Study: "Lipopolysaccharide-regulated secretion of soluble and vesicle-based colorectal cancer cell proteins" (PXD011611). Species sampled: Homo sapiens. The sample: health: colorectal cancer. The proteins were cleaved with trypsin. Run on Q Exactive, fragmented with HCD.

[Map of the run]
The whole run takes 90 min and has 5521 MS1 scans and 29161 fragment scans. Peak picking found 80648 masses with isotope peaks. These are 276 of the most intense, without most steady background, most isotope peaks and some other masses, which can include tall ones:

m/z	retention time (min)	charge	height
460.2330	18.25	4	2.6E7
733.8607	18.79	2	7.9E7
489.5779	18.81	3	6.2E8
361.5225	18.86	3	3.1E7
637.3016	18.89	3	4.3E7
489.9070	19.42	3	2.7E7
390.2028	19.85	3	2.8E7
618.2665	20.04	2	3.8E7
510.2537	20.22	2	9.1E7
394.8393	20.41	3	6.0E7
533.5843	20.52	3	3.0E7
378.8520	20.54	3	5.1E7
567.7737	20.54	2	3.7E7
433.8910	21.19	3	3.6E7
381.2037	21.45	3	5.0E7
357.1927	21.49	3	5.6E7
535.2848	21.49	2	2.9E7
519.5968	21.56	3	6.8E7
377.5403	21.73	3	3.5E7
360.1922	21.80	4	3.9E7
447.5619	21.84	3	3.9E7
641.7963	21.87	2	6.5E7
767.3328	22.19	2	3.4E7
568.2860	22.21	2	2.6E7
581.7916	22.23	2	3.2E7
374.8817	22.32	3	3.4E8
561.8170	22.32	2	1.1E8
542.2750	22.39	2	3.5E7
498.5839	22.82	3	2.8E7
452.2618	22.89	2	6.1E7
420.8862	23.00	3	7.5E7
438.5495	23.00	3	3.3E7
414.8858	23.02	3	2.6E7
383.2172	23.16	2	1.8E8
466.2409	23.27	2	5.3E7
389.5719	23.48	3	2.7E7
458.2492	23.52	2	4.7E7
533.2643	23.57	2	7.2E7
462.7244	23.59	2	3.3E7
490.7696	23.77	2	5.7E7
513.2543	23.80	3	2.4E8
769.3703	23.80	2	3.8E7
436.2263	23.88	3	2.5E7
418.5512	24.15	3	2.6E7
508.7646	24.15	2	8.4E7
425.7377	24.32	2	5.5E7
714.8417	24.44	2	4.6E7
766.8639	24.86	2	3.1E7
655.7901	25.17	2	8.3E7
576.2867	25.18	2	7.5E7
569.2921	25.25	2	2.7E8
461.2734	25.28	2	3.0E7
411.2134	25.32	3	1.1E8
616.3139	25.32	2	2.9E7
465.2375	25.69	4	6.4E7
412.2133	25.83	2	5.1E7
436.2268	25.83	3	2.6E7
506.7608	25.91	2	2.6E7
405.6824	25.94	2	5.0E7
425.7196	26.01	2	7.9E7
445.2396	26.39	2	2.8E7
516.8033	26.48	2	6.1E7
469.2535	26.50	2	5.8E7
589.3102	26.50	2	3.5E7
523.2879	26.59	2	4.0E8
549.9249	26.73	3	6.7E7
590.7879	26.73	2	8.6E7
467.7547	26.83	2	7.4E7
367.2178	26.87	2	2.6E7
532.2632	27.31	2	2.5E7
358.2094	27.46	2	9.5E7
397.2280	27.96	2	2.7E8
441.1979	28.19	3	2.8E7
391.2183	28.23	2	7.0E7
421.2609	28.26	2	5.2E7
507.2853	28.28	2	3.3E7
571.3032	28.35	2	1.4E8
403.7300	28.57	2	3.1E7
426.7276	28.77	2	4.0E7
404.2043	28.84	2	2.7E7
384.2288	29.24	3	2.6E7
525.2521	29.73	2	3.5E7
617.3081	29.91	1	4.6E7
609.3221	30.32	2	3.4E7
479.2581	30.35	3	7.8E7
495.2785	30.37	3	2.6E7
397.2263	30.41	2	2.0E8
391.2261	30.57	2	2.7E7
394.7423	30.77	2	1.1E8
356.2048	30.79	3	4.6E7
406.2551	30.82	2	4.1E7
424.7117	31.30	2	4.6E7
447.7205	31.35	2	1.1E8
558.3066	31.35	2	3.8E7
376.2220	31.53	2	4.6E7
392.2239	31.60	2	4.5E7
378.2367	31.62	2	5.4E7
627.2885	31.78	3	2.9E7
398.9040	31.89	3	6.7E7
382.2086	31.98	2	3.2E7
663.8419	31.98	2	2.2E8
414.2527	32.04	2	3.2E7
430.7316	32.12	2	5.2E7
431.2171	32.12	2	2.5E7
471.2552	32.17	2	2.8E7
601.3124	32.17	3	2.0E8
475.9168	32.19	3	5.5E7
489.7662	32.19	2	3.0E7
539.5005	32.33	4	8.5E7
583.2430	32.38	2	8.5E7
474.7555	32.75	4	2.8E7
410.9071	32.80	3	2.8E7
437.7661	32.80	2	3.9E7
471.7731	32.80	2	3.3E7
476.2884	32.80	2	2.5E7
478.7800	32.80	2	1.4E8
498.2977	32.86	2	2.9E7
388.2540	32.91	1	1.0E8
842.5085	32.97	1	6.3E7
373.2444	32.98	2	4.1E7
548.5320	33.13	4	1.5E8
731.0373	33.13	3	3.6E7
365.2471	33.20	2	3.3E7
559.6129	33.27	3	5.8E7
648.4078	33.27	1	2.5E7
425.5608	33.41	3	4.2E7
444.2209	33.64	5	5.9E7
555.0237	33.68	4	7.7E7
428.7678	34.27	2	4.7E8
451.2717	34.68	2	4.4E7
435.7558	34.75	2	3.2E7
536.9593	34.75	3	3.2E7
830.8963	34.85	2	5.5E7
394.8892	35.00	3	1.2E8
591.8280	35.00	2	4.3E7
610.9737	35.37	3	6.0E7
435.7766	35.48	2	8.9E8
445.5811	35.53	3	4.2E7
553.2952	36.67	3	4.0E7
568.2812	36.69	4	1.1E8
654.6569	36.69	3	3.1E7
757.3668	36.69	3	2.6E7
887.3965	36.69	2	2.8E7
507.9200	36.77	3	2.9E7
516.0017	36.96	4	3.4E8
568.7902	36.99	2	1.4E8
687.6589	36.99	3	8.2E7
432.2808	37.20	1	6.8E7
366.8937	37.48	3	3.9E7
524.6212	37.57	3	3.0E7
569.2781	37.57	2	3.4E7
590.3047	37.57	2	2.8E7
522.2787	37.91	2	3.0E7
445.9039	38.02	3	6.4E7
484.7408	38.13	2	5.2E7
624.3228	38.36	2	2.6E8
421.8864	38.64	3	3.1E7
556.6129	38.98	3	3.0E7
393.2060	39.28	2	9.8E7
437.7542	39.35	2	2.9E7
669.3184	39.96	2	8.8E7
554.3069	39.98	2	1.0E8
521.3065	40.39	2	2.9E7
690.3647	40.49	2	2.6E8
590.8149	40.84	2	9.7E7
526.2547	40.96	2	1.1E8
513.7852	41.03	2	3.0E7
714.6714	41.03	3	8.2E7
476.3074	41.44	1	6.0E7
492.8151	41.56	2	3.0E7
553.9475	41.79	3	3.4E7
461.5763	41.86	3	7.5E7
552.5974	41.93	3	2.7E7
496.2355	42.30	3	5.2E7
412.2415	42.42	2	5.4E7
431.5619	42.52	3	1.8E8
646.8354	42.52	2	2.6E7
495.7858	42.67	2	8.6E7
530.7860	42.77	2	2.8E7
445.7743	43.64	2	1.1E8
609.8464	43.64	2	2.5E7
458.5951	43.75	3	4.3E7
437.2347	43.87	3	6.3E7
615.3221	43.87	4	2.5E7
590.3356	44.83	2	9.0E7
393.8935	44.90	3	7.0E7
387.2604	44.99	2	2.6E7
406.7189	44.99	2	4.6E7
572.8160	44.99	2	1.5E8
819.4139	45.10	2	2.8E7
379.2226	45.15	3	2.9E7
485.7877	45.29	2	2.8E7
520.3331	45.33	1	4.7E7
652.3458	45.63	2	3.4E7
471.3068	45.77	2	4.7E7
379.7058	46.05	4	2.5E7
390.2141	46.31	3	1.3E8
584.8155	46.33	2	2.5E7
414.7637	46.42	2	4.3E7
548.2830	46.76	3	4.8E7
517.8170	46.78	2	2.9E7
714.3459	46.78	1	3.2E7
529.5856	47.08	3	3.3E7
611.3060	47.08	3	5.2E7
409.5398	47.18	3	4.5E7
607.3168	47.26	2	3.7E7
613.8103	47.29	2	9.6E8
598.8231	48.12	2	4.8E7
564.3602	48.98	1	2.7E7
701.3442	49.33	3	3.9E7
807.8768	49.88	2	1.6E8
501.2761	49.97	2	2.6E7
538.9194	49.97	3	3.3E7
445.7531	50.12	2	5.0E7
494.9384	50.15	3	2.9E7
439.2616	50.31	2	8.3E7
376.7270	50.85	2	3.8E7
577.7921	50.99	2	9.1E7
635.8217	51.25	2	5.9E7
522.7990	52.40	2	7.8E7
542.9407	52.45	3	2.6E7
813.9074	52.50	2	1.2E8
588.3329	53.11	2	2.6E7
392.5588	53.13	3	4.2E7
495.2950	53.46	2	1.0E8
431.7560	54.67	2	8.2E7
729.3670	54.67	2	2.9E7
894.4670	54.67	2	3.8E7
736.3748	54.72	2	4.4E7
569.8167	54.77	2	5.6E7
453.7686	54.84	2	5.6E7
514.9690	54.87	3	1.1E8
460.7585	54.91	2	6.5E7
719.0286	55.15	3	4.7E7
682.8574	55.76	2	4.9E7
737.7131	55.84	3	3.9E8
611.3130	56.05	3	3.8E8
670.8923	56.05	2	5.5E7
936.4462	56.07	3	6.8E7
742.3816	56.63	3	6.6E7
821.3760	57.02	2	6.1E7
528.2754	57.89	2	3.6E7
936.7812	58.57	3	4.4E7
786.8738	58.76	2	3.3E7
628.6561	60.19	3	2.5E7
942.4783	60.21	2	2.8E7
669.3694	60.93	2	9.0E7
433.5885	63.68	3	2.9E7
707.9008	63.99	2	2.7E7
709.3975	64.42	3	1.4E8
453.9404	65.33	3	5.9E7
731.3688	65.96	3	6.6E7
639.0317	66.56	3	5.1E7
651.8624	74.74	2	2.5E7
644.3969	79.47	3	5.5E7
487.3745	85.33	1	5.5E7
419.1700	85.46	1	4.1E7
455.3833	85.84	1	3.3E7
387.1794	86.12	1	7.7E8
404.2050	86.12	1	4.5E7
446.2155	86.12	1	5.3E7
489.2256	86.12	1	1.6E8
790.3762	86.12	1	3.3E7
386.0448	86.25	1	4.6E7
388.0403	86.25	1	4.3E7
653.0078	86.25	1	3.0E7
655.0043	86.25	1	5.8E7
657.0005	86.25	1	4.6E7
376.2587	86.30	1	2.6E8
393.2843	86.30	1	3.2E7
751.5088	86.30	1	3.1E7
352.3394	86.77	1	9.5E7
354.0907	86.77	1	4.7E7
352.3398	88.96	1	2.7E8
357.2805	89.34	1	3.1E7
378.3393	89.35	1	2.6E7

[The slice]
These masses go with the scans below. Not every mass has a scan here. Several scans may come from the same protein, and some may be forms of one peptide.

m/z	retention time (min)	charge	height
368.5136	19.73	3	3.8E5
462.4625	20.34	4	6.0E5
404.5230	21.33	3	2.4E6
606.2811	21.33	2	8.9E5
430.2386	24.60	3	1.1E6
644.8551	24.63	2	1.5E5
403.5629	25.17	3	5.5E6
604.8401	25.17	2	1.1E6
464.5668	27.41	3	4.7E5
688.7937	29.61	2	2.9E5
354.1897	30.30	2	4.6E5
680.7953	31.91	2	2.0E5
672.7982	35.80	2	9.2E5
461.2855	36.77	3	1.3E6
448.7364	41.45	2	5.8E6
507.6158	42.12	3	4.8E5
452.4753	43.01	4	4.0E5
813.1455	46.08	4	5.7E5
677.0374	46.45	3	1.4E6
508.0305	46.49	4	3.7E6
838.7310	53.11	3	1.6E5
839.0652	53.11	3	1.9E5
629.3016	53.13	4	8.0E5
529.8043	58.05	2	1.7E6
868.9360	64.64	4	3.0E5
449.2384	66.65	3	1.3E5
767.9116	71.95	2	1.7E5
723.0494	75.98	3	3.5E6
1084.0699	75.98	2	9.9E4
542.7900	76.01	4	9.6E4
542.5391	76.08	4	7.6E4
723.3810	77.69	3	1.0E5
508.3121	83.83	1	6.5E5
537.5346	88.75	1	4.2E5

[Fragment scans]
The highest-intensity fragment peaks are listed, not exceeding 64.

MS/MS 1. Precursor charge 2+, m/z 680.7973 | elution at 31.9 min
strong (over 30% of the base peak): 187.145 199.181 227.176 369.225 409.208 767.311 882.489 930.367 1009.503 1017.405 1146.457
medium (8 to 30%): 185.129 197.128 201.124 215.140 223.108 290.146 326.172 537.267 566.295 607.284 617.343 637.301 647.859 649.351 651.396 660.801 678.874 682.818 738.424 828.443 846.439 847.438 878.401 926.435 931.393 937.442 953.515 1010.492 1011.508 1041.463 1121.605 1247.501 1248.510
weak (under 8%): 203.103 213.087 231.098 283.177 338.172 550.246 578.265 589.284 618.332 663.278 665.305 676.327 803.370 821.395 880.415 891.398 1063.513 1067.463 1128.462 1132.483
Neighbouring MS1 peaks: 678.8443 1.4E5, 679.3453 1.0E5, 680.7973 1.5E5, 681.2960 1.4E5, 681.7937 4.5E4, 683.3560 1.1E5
Peak labels: 607.284 [y4], 767.311 [y5 +C(cam)], 930.367 [y6 +Y], 1017.405 [y7 +S], 1146.457 [y8 +E], 1247.501 [y9 +T], 215.140 [b2 +LT], 589.284 [y4-H2O], 1128.462 [y8-H2O], 197.128 [b2-H2O], 326.172 [b3-H2O], 187.145 [a2], 1248.510 [y9 isotope]
First choice: LTESYC(cam)ETW(ox)R [0.70]
Source protein: Collagen alpha-1(XVIII) chain (COL18A1, P39060), if the peptide is right

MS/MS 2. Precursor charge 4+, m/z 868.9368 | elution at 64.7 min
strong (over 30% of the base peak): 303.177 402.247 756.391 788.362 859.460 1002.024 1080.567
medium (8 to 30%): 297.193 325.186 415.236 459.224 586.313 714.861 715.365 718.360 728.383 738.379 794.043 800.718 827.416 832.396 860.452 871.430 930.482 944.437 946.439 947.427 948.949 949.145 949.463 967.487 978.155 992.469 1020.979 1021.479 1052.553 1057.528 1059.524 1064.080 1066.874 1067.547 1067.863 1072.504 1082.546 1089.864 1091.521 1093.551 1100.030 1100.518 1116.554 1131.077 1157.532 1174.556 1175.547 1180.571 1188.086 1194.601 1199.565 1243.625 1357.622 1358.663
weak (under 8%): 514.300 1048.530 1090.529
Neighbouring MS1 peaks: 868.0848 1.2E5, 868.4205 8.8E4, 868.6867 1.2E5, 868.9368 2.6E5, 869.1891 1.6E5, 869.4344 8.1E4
Peak labels: 859.460 [y9], 930.482 [y10 +A], 1093.551 [y11 +Y], 1194.601 [y12 +T], 1002.024 [y19²⁺], 1188.086 [y22²⁺ +DEQ], 1066.874 [y30³⁺], 1057.528 [y20-NH3²⁺]
First choice: WSGPLSLQEVDEQPQHPLHVTYAGAAVDELGK isolated at M+1 [0.50]; WSGPLSLQ(deam)EVDEQPQHPLHVTYAGAAVDELGK [0.05]
Source protein: Phosphatidylethanolamine-binding protein 1 (PEBP1, P30086), if the peptide is right

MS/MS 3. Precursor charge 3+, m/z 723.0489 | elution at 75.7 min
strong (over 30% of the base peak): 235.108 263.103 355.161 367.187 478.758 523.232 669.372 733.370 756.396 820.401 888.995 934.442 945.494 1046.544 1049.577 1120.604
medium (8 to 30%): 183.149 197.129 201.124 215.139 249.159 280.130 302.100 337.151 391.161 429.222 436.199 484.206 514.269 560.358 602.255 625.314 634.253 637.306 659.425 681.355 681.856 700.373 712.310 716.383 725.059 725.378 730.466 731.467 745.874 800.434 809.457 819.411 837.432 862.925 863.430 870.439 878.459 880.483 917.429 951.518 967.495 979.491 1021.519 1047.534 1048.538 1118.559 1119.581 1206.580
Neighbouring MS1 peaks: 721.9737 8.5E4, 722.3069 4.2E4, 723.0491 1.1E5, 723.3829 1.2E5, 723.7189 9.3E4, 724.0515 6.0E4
Peak labels: 436.199 [y4], 523.232 [y5 +S], 733.370 [y7 +PL], 367.187 [y7²⁺], 820.401 [y8 +S], 934.442 [y9 +N], 1047.534 [y10 +L], 1118.559 [y11 +A], 888.995 [y17²⁺], 263.103 [b2 +DF], 391.161 [b3 +Q], 700.373 [b6 +PVL], 837.432 [b7 +H], 1049.577 [b9 +LV], 1120.604 [b10 +A], 669.372 [y7-CH4SO], 870.439 [y9-CH4SO], 917.429 [y9-NH3], 725.378 [y14-H2O²⁺], 880.483 [y17-NH3²⁺], 819.411 [b7-H2O], 235.108 [a2], 197.129 [internal-PV], 201.124 [internal-LS], 560.358 [internal-PVLHL], 659.425 [internal-PVLHLV]
First choice: DFQPVLHLVALNSPLSGGM(ox)R [0.99]
Source protein: Collagen alpha-1(XVIII) chain (COL18A1, P39060)

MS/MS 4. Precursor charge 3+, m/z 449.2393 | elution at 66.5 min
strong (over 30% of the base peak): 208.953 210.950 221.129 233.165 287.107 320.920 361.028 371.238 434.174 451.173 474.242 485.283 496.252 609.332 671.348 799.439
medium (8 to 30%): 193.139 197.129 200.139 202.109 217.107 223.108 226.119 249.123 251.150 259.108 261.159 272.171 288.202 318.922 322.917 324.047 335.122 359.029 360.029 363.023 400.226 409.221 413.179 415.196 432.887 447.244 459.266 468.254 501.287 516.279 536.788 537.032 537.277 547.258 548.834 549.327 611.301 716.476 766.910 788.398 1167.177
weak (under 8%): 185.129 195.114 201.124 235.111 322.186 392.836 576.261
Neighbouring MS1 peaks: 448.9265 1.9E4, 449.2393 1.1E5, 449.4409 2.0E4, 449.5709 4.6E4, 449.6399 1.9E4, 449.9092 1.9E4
Peak labels: 272.171 [y2 +PR], 371.238 [y3 +V], 485.283 [y4 +N], 799.439 [y7 +VNT], 400.226 [y7²⁺], 287.107 [b2 +(ac)-PM(ox)], 434.174 [b3 +F], 547.258 [b4 +I], 468.254 [y4-NH3], 223.108 [b2-CH4SO], 259.108 [a2]
First choice: (ac)-PM(ox)FIVNTNVPR [0.90]
Source protein: Macrophage migration inhibitory factor (MIF, P14174)

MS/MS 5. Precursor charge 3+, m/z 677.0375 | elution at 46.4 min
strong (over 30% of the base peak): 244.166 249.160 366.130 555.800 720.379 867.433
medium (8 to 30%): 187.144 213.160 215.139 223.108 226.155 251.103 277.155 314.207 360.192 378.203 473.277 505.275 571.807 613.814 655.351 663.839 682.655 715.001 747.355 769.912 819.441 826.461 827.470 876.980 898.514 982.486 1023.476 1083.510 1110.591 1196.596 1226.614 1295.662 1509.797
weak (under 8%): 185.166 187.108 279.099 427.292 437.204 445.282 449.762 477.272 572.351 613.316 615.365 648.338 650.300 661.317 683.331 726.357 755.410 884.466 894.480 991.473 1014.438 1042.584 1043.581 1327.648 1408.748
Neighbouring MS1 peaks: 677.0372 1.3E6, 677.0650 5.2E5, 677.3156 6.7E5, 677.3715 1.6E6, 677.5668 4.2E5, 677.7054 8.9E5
Peak labels: 244.166 [y2 +PK], 827.470 [y7], 898.514 [y8 +A], 449.762 [y8²⁺], 1110.591 [y10 +PD], 555.800 [y10²⁺], 613.316 [y11²⁺ +D], 663.839 [y12²⁺ +T], 720.379 [y13²⁺ +L], 769.912 [y14²⁺ +V], 826.461 [y15²⁺ +L], 876.980 [y16²⁺ +T], 277.155 [b2 +LY], 378.203 [b3 +T], 226.155 [y2-H2O], 360.192 [b3-H2O], 473.277 [b4-H2O], 572.351 [b5-H2O], 884.466 [b16-H2O²⁺], 249.160 [a2], 185.166 [internal-LV-CO], 187.144 [internal-TL-CO], 213.160 [internal-LV], 215.139 [internal-TL], 314.207 [internal-TLV], 427.292 [internal-TLVL], 477.272 [internal-YTLV]
First choice: LYTLVLTDPDAPSRKDPK [0.99]
Source protein: Phosphatidylethanolamine-binding protein 1 (PEBP1, P30086)

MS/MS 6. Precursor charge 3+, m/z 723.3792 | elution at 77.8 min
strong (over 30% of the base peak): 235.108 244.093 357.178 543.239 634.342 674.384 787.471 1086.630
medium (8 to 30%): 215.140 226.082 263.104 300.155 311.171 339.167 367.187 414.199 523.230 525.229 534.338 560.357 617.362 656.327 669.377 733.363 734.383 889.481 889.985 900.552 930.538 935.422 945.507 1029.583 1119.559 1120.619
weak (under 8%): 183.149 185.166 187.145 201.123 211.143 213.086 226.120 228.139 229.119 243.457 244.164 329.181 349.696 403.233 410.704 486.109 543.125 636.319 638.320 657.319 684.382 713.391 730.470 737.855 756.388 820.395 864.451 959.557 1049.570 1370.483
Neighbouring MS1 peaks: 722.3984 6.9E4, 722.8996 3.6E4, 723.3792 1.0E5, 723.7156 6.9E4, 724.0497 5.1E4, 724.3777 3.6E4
Compared with scan 3, this peptide measures about 0.99 Da heavier. Shared peaks include scan 3's b2, b9, b10, y5, y7, y7²⁺ and y8. Moved by the same mass, divided by the ion's charge: that scan's y9 to 935.422, y11 to 1119.559, y17²⁺ to 889.481.
Peak labels: 523.230 [y5], 636.319 [y6 +L], 733.363 [y7 +P], 367.187 [y7²⁺], 820.395 [y8 +S], 410.704 [y8²⁺], 935.422 [y9 +N(deam)], 1119.559 [y11 +AL], 889.481 [y17²⁺], 263.104 [b2 +DF], 1049.570 [b9], 1120.619 [b10 +A], 617.362 [b11²⁺ +L], 235.108 [a2], 300.155 [internal-ALN(deam)], 560.357 [internal-PVLHL], 889.985 [y17²⁺ isotope]
First choice: DFQPVLHLVALN(deam)SPLSGGM(ox)R [0.90]
Source protein: Collagen alpha-1(XVIII) chain (COL18A1, P39060)

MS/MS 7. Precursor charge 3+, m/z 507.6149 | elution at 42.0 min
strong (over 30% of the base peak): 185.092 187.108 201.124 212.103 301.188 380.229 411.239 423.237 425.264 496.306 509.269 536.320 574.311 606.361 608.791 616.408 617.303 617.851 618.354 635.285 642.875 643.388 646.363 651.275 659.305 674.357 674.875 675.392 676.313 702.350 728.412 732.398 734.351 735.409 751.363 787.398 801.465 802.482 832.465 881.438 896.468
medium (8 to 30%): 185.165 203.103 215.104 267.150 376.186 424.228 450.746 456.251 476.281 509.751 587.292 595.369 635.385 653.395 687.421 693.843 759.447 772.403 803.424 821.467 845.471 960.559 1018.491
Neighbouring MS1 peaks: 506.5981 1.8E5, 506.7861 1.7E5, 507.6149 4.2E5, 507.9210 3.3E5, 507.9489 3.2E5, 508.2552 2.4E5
Peak labels: 423.237 [y3 +FTR], 536.320 [y4 +L], 635.385 [y5 +V], 896.468 [y7 +NM(ox)], 617.851 [y10²⁺ +PLK], 646.363 [y11²⁺ +G], 674.875 [y12²⁺ +G], 618.354 [y5-NH3], 832.465 [y7-CH4SO], 960.559 [y8-CH4SO], 642.875 [y12-CH4SO²⁺], 212.103 [b3-H2O]
First choice: ATGGPLKNM(ox)VLFTR [0.99]
Source protein: Thymocyte nuclear protein 1 (THYN1, Q9P016)

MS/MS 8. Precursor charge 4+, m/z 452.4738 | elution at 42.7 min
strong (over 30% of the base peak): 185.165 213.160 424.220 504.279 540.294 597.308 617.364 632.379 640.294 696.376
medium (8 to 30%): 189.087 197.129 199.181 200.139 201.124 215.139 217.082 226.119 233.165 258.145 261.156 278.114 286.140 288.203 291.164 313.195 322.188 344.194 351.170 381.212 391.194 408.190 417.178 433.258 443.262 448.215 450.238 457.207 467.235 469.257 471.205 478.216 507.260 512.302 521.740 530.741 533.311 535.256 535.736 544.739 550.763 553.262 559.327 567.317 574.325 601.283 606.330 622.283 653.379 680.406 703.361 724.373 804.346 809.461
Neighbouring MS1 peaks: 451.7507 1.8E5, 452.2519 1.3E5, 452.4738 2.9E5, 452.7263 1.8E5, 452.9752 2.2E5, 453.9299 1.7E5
Peak labels: 408.190 [y3 +NM(ox)K], 507.260 [y4 +V], 606.330 [y5 +V], 804.346 [b5], 471.205 [b6²⁺ +H], 544.739 [b7²⁺ +F], 601.283 [b8²⁺ +L], 467.235 [b10³⁺ +VV], 344.194 [y3-CH4SO], 443.262 [y4-CH4SO], 535.736 [b7-H2O²⁺], 448.215 [prec-NH3⁴⁺]
First choice: YREW(diox)HHFLVVNM(ox)K [0.35]
Source protein: Phosphatidylethanolamine-binding protein 1 (PEBP1, P30086), if the peptide is right

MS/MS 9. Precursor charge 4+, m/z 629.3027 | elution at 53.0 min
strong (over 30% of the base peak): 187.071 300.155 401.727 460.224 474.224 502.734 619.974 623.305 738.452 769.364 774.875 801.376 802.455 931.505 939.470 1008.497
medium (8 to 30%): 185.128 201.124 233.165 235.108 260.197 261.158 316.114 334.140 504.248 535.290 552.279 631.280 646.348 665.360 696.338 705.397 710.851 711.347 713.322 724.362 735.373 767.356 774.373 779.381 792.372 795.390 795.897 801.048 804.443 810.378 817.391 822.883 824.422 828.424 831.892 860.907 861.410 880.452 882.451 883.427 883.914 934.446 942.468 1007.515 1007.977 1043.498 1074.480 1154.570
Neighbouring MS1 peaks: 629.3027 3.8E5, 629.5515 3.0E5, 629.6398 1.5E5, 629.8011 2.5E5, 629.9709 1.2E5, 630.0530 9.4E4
Peak labels: 535.290 [y5], 705.397 [y7 +GI], 802.455 [y8 +P], 401.727 [y8²⁺], 931.505 [y9 +E], 710.851 [y13²⁺], 779.381 [y14²⁺ +H], 860.907 [y15²⁺ +Y], 934.446 [y16²⁺ +F], 623.305 [y16³⁺], 1007.977 [y17²⁺ +F], 1043.498 [y18²⁺ +A], 801.048 [y21³⁺ +GEE], 300.155 [b3 +LGE], 738.452 [y8-CH4SO], 316.114 [internal-GEE], 711.347 [y13²⁺ isotope], 801.376 [y21³⁺ isotope], 861.410 [y15²⁺ isotope]
First choice: LGEEAFFYHSNC(cam)KEPGIAGLM(ox)K [0.99]
Source protein: Thymocyte nuclear protein 1 (THYN1, Q9P016)

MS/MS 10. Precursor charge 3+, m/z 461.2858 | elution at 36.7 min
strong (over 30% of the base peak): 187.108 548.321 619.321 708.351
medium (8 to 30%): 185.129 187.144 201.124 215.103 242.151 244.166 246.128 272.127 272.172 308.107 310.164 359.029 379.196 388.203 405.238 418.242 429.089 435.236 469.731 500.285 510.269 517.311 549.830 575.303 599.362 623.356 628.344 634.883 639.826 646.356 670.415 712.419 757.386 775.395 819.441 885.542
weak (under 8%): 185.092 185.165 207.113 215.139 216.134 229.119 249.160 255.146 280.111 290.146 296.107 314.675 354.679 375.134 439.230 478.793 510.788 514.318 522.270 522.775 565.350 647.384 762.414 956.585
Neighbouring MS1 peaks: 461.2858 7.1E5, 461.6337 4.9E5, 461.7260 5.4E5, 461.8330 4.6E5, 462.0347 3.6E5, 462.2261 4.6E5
Peak labels: none made
First choice: not identified
A peptide near this m/z would explain some peaks: VGDVYIPR, 2+, precursor 459.76. Ions: 272.127 [b3], 272.172 [y2], 548.321 [y4], 647.384 [y5], 762.414 [y6], 819.441 [y7]

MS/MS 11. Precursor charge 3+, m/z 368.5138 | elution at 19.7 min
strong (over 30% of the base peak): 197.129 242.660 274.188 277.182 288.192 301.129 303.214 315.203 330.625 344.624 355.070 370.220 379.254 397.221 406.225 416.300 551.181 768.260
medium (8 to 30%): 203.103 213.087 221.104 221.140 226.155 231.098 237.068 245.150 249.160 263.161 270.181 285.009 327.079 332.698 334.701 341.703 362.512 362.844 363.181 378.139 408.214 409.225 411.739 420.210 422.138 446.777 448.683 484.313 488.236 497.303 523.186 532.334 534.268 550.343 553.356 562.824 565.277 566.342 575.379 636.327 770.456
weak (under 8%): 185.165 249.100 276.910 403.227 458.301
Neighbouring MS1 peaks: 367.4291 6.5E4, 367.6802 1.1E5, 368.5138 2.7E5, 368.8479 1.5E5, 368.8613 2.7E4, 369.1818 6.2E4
Peak labels: 303.214 [y2 +KR], 416.300 [y3 +L], 553.356 [y4 +H], 277.182 [y4²⁺], 341.703 [y5²⁺ +E], 397.221 [y6²⁺ +E(-h2o)], 422.138 [b3 +M(ox)YE(-h2o)], 551.181 [b4 +E], 344.624 [b5²⁺ +H], 332.698 [y5-H2O²⁺], 523.186 [a4], 362.512 [prec-H2O³⁺], 362.844 [prec-NH3³⁺], 378.139 [internal-E(-h2o)EH], 363.181 [prec-NH3³⁺ isotope]
First choice: M(ox)YE(-h2o)EHLKR [0.55]; M(ox)YEE(-h2o)HLKR [0.30]
Source protein: Enhancer of rudimentary homolog (ERH, P84090)

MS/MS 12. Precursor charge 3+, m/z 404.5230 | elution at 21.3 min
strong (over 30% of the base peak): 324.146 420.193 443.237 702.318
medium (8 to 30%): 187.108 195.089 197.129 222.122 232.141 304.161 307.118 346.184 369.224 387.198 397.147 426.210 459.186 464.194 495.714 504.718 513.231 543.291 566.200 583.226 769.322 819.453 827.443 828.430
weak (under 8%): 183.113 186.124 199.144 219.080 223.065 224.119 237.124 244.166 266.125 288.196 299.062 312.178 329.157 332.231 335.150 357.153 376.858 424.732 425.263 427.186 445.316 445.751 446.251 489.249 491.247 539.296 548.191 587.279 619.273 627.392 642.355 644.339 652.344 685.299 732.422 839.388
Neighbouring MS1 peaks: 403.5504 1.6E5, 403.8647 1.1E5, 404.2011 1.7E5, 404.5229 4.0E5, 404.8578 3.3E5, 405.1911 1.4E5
Peak labels: 232.141 [y2 +GR], 346.184 [y3 +N], 443.237 [y4 +P], 222.122 [y4²⁺], 702.318 [y7 +GSD], 420.193 [y8²⁺ +H], 513.231 [y9²⁺ +W], 187.108 [b2 +SV], 769.322 [b7], 329.157 [y3-NH3], 426.210 [y4-NH3], 504.718 [y9-NH3²⁺], 195.089 [internal-HG], 324.146 [internal-WH], 397.147 [internal-HGSD]
First choice: SVWHGSDPNGR [0.99]
Source protein: Collagen alpha-1(XVIII) chain (COL18A1, P39060)

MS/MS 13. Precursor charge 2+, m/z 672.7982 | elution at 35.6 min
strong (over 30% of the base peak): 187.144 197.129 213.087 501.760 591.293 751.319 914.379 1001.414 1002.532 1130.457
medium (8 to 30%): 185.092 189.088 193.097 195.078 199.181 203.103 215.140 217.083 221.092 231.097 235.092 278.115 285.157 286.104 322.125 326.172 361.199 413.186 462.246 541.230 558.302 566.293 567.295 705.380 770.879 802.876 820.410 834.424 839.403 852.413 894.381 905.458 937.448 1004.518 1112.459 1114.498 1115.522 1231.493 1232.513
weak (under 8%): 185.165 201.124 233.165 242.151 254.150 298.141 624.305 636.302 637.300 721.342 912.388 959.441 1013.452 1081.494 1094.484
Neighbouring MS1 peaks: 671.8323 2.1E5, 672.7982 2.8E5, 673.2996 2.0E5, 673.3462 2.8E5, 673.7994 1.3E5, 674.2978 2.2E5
Peak labels: 361.199 [y2 +WR], 462.246 [y3 +T], 591.293 [y4 +E], 751.319 [y5 +C(cam)], 914.379 [y6 +Y], 1001.414 [y7 +S], 1130.457 [y8 +E], 1231.493 [y9 +T], 215.140 [b2 +LT], 1112.459 [y8-H2O], 197.129 [b2-H2O], 326.172 [b3-H2O], 187.144 [a2]
First choice: LTESYC(cam)ETWR [0.99]
Source protein: Collagen alpha-1(XVIII) chain (COL18A1, P39060)

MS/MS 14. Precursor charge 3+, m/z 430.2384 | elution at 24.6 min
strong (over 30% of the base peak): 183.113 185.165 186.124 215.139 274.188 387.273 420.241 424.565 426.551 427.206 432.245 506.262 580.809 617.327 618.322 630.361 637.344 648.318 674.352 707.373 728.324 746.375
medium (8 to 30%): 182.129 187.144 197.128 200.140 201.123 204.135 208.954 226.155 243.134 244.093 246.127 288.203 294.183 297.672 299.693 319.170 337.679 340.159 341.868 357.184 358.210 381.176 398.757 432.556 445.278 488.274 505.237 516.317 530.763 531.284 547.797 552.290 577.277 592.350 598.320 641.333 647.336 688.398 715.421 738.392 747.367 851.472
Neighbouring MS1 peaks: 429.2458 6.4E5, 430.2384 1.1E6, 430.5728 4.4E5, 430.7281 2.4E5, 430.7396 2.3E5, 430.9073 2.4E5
Peak labels: 445.278 [y5], 592.350 [y6 +F], 707.373 [y7 +D], 552.290 [y12²⁺], 580.809 [y13²⁺ +G], 186.124 [b2 +KG], 357.184 [b5 +GGG], 340.159 [b5-NH3], 506.262 [b12-H2O²⁺], 424.565 [prec-NH3³⁺]
First choice: KGGGGPKDFGAGLK [0.90]
Source protein: Suppressor of tumorigenicity 14 protein (ST14, Q9Y5Y6)

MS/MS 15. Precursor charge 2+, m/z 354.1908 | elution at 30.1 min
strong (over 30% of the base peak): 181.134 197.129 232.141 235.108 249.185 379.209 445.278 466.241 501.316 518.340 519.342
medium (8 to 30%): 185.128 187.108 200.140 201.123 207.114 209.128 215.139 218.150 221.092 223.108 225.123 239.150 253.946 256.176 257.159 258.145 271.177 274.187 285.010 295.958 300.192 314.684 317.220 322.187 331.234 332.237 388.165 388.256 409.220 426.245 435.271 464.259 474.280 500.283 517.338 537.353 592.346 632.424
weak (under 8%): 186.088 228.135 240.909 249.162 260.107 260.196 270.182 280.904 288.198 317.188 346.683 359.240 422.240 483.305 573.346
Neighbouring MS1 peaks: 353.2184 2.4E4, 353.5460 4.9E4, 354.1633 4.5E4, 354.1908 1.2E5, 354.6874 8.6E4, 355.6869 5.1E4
Peak labels: 260.196 [y2 +LK], 317.220 [y3 +G], 388.256 [y4 +A], 445.278 [y5 +G], 592.346 [y6 +F], 300.192 [y3-NH3], 235.108 [a2]
First choice: DFGAGLK [0.99]
Source protein: Suppressor of tumorigenicity 14 protein (ST14, Q9Y5Y6) (or a close relative)

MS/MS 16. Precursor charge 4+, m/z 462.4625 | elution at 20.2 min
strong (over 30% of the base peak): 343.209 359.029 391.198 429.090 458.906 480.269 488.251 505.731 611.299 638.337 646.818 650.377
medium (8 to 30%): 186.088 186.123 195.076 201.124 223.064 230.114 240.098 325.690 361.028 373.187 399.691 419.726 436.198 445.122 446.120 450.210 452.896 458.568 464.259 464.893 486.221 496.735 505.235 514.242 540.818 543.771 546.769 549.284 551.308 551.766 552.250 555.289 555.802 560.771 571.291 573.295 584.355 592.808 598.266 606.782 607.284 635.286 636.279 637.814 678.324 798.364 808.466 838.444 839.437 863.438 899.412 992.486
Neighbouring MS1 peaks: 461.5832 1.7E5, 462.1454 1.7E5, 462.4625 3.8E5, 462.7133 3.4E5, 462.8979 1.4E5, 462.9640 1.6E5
Peak labels: 343.209 [y3 +PAR], 480.269 [y4 +H], 551.308 [y5 +A], 638.337 [y6 +S], 798.364 [y7 +C(cam)], 399.691 [y7²⁺], 899.412 [y8 +T], 450.210 [y8²⁺], 514.242 [y9²⁺ +Q], 606.782 [y11²⁺ +GQ], 486.221 [y13³⁺ +PM(ox)], 391.198 [b3 +KFD], 488.251 [b4 +P], 635.286 [b5 +M(ox)], 505.235 [y9-H2O²⁺], 505.731 [y9-NH3²⁺], 598.266 [y11-NH3²⁺], 373.187 [b3-H2O], 571.291 [b5-CH4SO], 607.284 [y11²⁺ isotope]
First choice: KFDPM(ox)GQQTC(cam)SAHPAR [0.99]
Source protein: H/ACA ribonucleoprotein complex subunit 3 (NOP10, Q9NPE3)

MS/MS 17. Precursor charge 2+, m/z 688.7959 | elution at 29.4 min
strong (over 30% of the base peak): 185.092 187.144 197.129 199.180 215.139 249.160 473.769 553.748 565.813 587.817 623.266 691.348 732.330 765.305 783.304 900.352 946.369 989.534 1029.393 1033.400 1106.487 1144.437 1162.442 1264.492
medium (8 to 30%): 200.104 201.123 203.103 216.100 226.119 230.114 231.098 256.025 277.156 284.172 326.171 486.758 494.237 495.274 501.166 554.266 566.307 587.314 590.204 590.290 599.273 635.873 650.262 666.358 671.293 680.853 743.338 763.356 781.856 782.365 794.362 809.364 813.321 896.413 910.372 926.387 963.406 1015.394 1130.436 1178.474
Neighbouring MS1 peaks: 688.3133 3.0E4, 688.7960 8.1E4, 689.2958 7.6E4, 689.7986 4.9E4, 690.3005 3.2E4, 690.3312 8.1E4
Compared with scan 13, this peptide measures about 32.00 Da heavier. Recurring here: that scan's b2. Shifted by that mass: scan 13's y3 to 494.237, y5 to 783.304, y6 to 946.369, y7 to 1033.400, y8 to 1162.442.
Peak labels: 494.237 [y3 +TW(diox)R], 783.304 [y5 +C(cam)E], 946.369 [y6 +Y], 1033.400 [y7 +S], 1162.442 [y8 +E], 215.139 [b2 +LT], 765.305 [y5-H2O], 1015.394 [y7-H2O], 1144.437 [y8-H2O], 197.129 [b2-H2O], 326.171 [b3-H2O], 187.144 [a2]
First choice: LTESYC(cam)ETW(diox)R [0.85]
Source protein: Collagen alpha-1(XVIII) chain (COL18A1, P39060)

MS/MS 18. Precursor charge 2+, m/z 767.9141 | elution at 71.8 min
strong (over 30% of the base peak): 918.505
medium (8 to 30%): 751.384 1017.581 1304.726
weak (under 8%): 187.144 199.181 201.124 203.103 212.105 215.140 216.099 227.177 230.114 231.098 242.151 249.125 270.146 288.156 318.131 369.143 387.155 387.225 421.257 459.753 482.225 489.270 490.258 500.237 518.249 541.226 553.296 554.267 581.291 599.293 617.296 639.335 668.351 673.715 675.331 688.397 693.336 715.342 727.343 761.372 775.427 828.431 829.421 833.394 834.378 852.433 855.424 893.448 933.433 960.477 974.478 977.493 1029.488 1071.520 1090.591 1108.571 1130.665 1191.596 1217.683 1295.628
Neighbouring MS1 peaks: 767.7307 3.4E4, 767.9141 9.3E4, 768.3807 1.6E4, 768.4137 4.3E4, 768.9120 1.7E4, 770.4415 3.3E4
Peak labels: 421.257 [y3 +FVR], 918.505 [y8], 459.753 [y8²⁺], 1017.581 [y9 +V], 1130.665 [y10 +L], 1217.683 [y11 +S], 1304.726 [y12 +S], 231.098 [b2 +TQ(deam)], 318.131 [b3 +S], 518.249 [b5 +SL], 387.155 [b4-H2O], 500.237 [b5-H2O], 203.103 [a2], 187.144 [internal-LT-CO], 201.124 [internal-SL], 215.140 [internal-LT], 270.146 [internal-SSL-H2O], 288.156 [internal-SSL], 387.225 [internal-SSLV]
First choice: TQ(deam)SSLVPALTDFVR [0.80]
Source protein: Protein CutA (CUTA, O60888), if the peptide is right

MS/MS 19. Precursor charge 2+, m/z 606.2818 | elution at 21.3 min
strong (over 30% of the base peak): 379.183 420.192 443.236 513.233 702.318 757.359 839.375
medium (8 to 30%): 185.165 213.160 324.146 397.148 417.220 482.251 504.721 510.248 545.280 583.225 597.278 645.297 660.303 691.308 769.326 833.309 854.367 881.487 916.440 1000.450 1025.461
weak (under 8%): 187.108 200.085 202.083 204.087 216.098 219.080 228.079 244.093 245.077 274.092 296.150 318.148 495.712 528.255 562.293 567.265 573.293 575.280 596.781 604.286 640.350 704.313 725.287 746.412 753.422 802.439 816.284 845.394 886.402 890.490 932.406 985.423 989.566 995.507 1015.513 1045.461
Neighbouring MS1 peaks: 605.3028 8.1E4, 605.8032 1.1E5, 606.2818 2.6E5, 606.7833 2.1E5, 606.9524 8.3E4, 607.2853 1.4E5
The same neutral mass as scan 12, at another charge and at about the same time. Recurring here: scan 12's b2, b7, y4, y7, y8²⁺ and y9²⁺.
Peak labels: 443.236 [y4], 645.297 [y6 +SD], 702.318 [y7 +G], 839.375 [y8 +H], 420.192 [y8²⁺], 1025.461 [y9 +W], 513.233 [y9²⁺], 187.108 [b2 +SV], 510.248 [b4 +WH], 567.265 [b5 +G], 769.326 [b7 +SD], 504.721 [y9-NH3²⁺], 482.251 [a4], 597.278 [prec-H2O²⁺], 296.150 [internal-WH-CO], 324.146 [internal-WH], 397.148 [internal-HGSD]
First choice: SVWHGSDPNGR [0.99]
Source protein: Collagen alpha-1(XVIII) chain (COL18A1, P39060)

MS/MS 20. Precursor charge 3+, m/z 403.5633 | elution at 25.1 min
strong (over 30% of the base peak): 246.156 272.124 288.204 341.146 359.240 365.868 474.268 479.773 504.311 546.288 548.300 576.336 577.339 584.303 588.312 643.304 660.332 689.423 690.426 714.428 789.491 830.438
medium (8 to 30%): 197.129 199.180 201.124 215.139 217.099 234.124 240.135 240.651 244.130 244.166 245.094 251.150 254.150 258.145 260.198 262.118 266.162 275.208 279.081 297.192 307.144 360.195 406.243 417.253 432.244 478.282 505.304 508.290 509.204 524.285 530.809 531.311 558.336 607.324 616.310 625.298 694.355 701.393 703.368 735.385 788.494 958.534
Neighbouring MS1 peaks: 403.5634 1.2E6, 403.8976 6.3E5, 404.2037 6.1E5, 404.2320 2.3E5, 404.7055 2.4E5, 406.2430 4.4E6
Peak labels: 246.156 [y2 +AR], 359.240 [y3 +L], 474.268 [y4 +D], 588.312 [y5 +N], 701.393 [y6 +L], 830.438 [y7 +E], 958.534 [y8 +K], 479.773 [y8²⁺], 548.300 [y9²⁺ +H], 365.868 [y9³⁺], 251.150 [b2 +IH], 508.290 [b4 +KE]
First choice: IHKELNDLAR [0.99]
Source protein: Ubiquitin-conjugating enzyme E2 D2 (UBE2D2, P62837)

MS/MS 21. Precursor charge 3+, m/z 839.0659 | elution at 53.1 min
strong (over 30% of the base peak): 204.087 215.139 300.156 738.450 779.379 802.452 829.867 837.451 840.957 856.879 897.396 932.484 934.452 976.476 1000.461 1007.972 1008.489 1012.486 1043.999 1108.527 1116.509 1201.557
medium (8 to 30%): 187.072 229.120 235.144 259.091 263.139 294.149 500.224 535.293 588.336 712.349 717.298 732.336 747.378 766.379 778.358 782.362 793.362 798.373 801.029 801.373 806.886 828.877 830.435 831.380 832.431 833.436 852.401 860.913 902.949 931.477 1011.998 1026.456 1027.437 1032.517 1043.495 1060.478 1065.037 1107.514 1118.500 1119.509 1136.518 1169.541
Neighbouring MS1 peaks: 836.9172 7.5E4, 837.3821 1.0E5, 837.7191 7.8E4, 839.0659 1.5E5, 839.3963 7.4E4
Peak labels: 294.149 [y2 +M(ox)K], 535.293 [y5 +AGL], 802.452 [y8 +PGI], 931.477 [y9 +E], 779.379 [y14²⁺], 860.913 [y15²⁺ +Y], 934.452 [y16²⁺ +F], 1007.972 [y17²⁺ +F], 1043.495 [y18²⁺ +A], 300.156 [b3 +LGE], 856.879 [b14²⁺], 738.450 [y8-CH4SO], 747.378 [y14-CH4SO²⁺], 852.401 [y15-NH3²⁺], 932.484 [y9 isotope], 1043.999 [y18²⁺ isotope]
First choice: LGEEAFFYHSNC(cam)KEPGIAGLM(ox)K isolated at M+1 [0.90]
Source protein: Thymocyte nuclear protein 1 (THYN1, Q9P016)

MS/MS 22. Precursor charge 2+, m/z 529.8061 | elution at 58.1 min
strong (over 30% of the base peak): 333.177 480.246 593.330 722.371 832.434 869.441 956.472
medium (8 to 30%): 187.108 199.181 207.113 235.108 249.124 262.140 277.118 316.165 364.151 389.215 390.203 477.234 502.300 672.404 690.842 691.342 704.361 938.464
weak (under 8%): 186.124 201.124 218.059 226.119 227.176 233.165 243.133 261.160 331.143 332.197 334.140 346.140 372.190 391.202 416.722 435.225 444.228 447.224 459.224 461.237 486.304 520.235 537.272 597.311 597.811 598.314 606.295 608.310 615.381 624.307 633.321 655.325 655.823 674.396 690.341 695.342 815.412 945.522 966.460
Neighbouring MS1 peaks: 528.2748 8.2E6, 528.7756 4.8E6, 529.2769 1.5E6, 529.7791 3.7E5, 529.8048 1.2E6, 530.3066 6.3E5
Peak labels: 389.215 [y3 +AE(me)R], 502.300 [y4 +L], 615.381 [y5 +L], 672.404 [y6 +G], 832.434 [y7 +C(cam)], 416.722 [y7²⁺], 945.522 [y8 +L], 227.176 [b2 +LL], 444.228 [b4 +C(cam)G], 372.190 [y3-NH3], 815.412 [y7-NH3], 199.181 [a2]
First choice: LLC(cam)GLLAE(me)R [0.85]
Source protein: Macrophage migration inhibitory factor (MIF, P14174)

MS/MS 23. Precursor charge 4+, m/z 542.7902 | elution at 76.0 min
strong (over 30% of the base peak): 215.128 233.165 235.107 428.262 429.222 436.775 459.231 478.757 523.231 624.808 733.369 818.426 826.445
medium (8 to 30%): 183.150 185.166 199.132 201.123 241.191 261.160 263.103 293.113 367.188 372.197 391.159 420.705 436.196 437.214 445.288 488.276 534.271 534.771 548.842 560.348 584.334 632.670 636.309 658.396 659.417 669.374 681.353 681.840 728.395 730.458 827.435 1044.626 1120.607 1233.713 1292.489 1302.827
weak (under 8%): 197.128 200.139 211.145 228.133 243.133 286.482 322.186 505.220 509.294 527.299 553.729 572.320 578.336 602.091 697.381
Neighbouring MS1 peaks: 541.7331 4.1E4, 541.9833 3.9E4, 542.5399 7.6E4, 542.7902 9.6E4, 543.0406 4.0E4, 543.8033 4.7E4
Peak labels: 436.196 [y4], 523.231 [y5 +S], 636.309 [y6 +L], 733.369 [y7 +P], 367.188 [y7²⁺], 263.103 [b2 +DF], 391.159 [b3 +Q], 1120.607 [b10], 1233.713 [b11 +L], 459.231 [y5-CH4SO], 505.220 [y5-H2O], 572.320 [y6-CH4SO], 669.374 [y7-CH4SO], 235.107 [a2]
First choice: DFQPVLHLVALNSPLSGGM(ox)R isolated at M+1 [0.90]
Source protein: Collagen alpha-1(XVIII) chain (COL18A1, P39060)

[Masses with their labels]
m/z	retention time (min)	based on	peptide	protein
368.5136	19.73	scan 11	M(ox)YE(-h2o)EHLKR (site uncertain)	ERH
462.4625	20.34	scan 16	KFDPM(ox)GQQTC(cam)SAHPAR	NOP10
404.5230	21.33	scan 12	SVWHGSDPNGR	COL18A1
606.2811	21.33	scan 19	SVWHGSDPNGR	COL18A1
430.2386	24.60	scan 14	KGGGGPKDFGAGLK	ST14
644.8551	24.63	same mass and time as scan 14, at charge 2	KGGGGPKDFGAGLK	ST14
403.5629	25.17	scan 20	IHKELNDLAR	UBE2D2
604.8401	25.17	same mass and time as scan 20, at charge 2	IHKELNDLAR	UBE2D2
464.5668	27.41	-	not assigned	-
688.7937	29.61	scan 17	LTESYC(cam)ETW(diox)R	COL18A1
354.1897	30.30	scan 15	DFGAGLK	ST14 (or a close relative)
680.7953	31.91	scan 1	LTESYC(cam)ETW(ox)R (uncertain)	COL18A1, if the peptide is right
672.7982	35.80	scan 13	LTESYC(cam)ETWR	COL18A1
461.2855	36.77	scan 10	not assigned	-
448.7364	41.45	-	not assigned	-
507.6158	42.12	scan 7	ATGGPLKNM(ox)VLFTR	THYN1
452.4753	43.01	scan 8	YREW(diox)HHFLVVNM(ox)K (only a guess)	PEBP1, if the peptide is right
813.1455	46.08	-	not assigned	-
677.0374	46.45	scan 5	LYTLVLTDPDAPSRKDPK	PEBP1
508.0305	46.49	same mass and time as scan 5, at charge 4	LYTLVLTDPDAPSRKDPK	PEBP1
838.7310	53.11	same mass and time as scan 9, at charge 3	LGEEAFFYHSNC(cam)KEPGIAGLM(ox)K	THYN1
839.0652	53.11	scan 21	LGEEAFFYHSNC(cam)KEPGIAGLM(ox)K isolated at M+1	THYN1
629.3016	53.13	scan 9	LGEEAFFYHSNC(cam)KEPGIAGLM(ox)K	THYN1
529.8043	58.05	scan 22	LLC(cam)GLLAE(me)R	MIF
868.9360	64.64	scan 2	WSGPLSLQEVDEQPQHPLHVTYAGAAVDELGK isolated at M+1 (uncertain)	PEBP1, if the peptide is right
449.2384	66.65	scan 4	(ac)-PM(ox)FIVNTNVPR	MIF
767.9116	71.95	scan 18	TQ(deam)SSLVPALTDFVR (uncertain)	CUTA, if the peptide is right
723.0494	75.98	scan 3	DFQPVLHLVALNSPLSGGM(ox)R	COL18A1
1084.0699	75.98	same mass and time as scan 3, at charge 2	DFQPVLHLVALNSPLSGGM(ox)R	COL18A1
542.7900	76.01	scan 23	DFQPVLHLVALNSPLSGGM(ox)R isolated at M+1	COL18A1
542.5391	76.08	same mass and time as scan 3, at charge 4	DFQPVLHLVALNSPLSGGM(ox)R	COL18A1
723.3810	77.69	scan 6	DFQPVLHLVALN(deam)SPLSGGM(ox)R	COL18A1
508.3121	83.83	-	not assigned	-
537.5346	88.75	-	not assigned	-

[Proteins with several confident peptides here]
- Scans 3, 6, 12, 13, 17, 19 and 23: 3 peptides of Collagen alpha-1(XVIII) chain (COL18A1, P39060). These scans cover residues 1576-1595, 1689-1699 and 1701-1710 of its 1754 residues. Scan 1 may belong here too.
- Scans 4 and 22: 2 peptides of Macrophage migration inhibitory factor (MIF, P14174). These scans cover residues 2-12 and 79-87 of its 115 residues.
- Scans 7, 9 and 21: 2 peptides of Thymocyte nuclear protein 1 (THYN1, Q9P016). These scans cover residues 107-128 and 187-200 of its 225 residues.
- Scans 14 and 15: 2 peptides of Suppressor of tumorigenicity 14 protein (ST14, Q9Y5Y6). These scans cover residues 8-21 of its 855 residues. 1 of the peptides could also come from a close relative.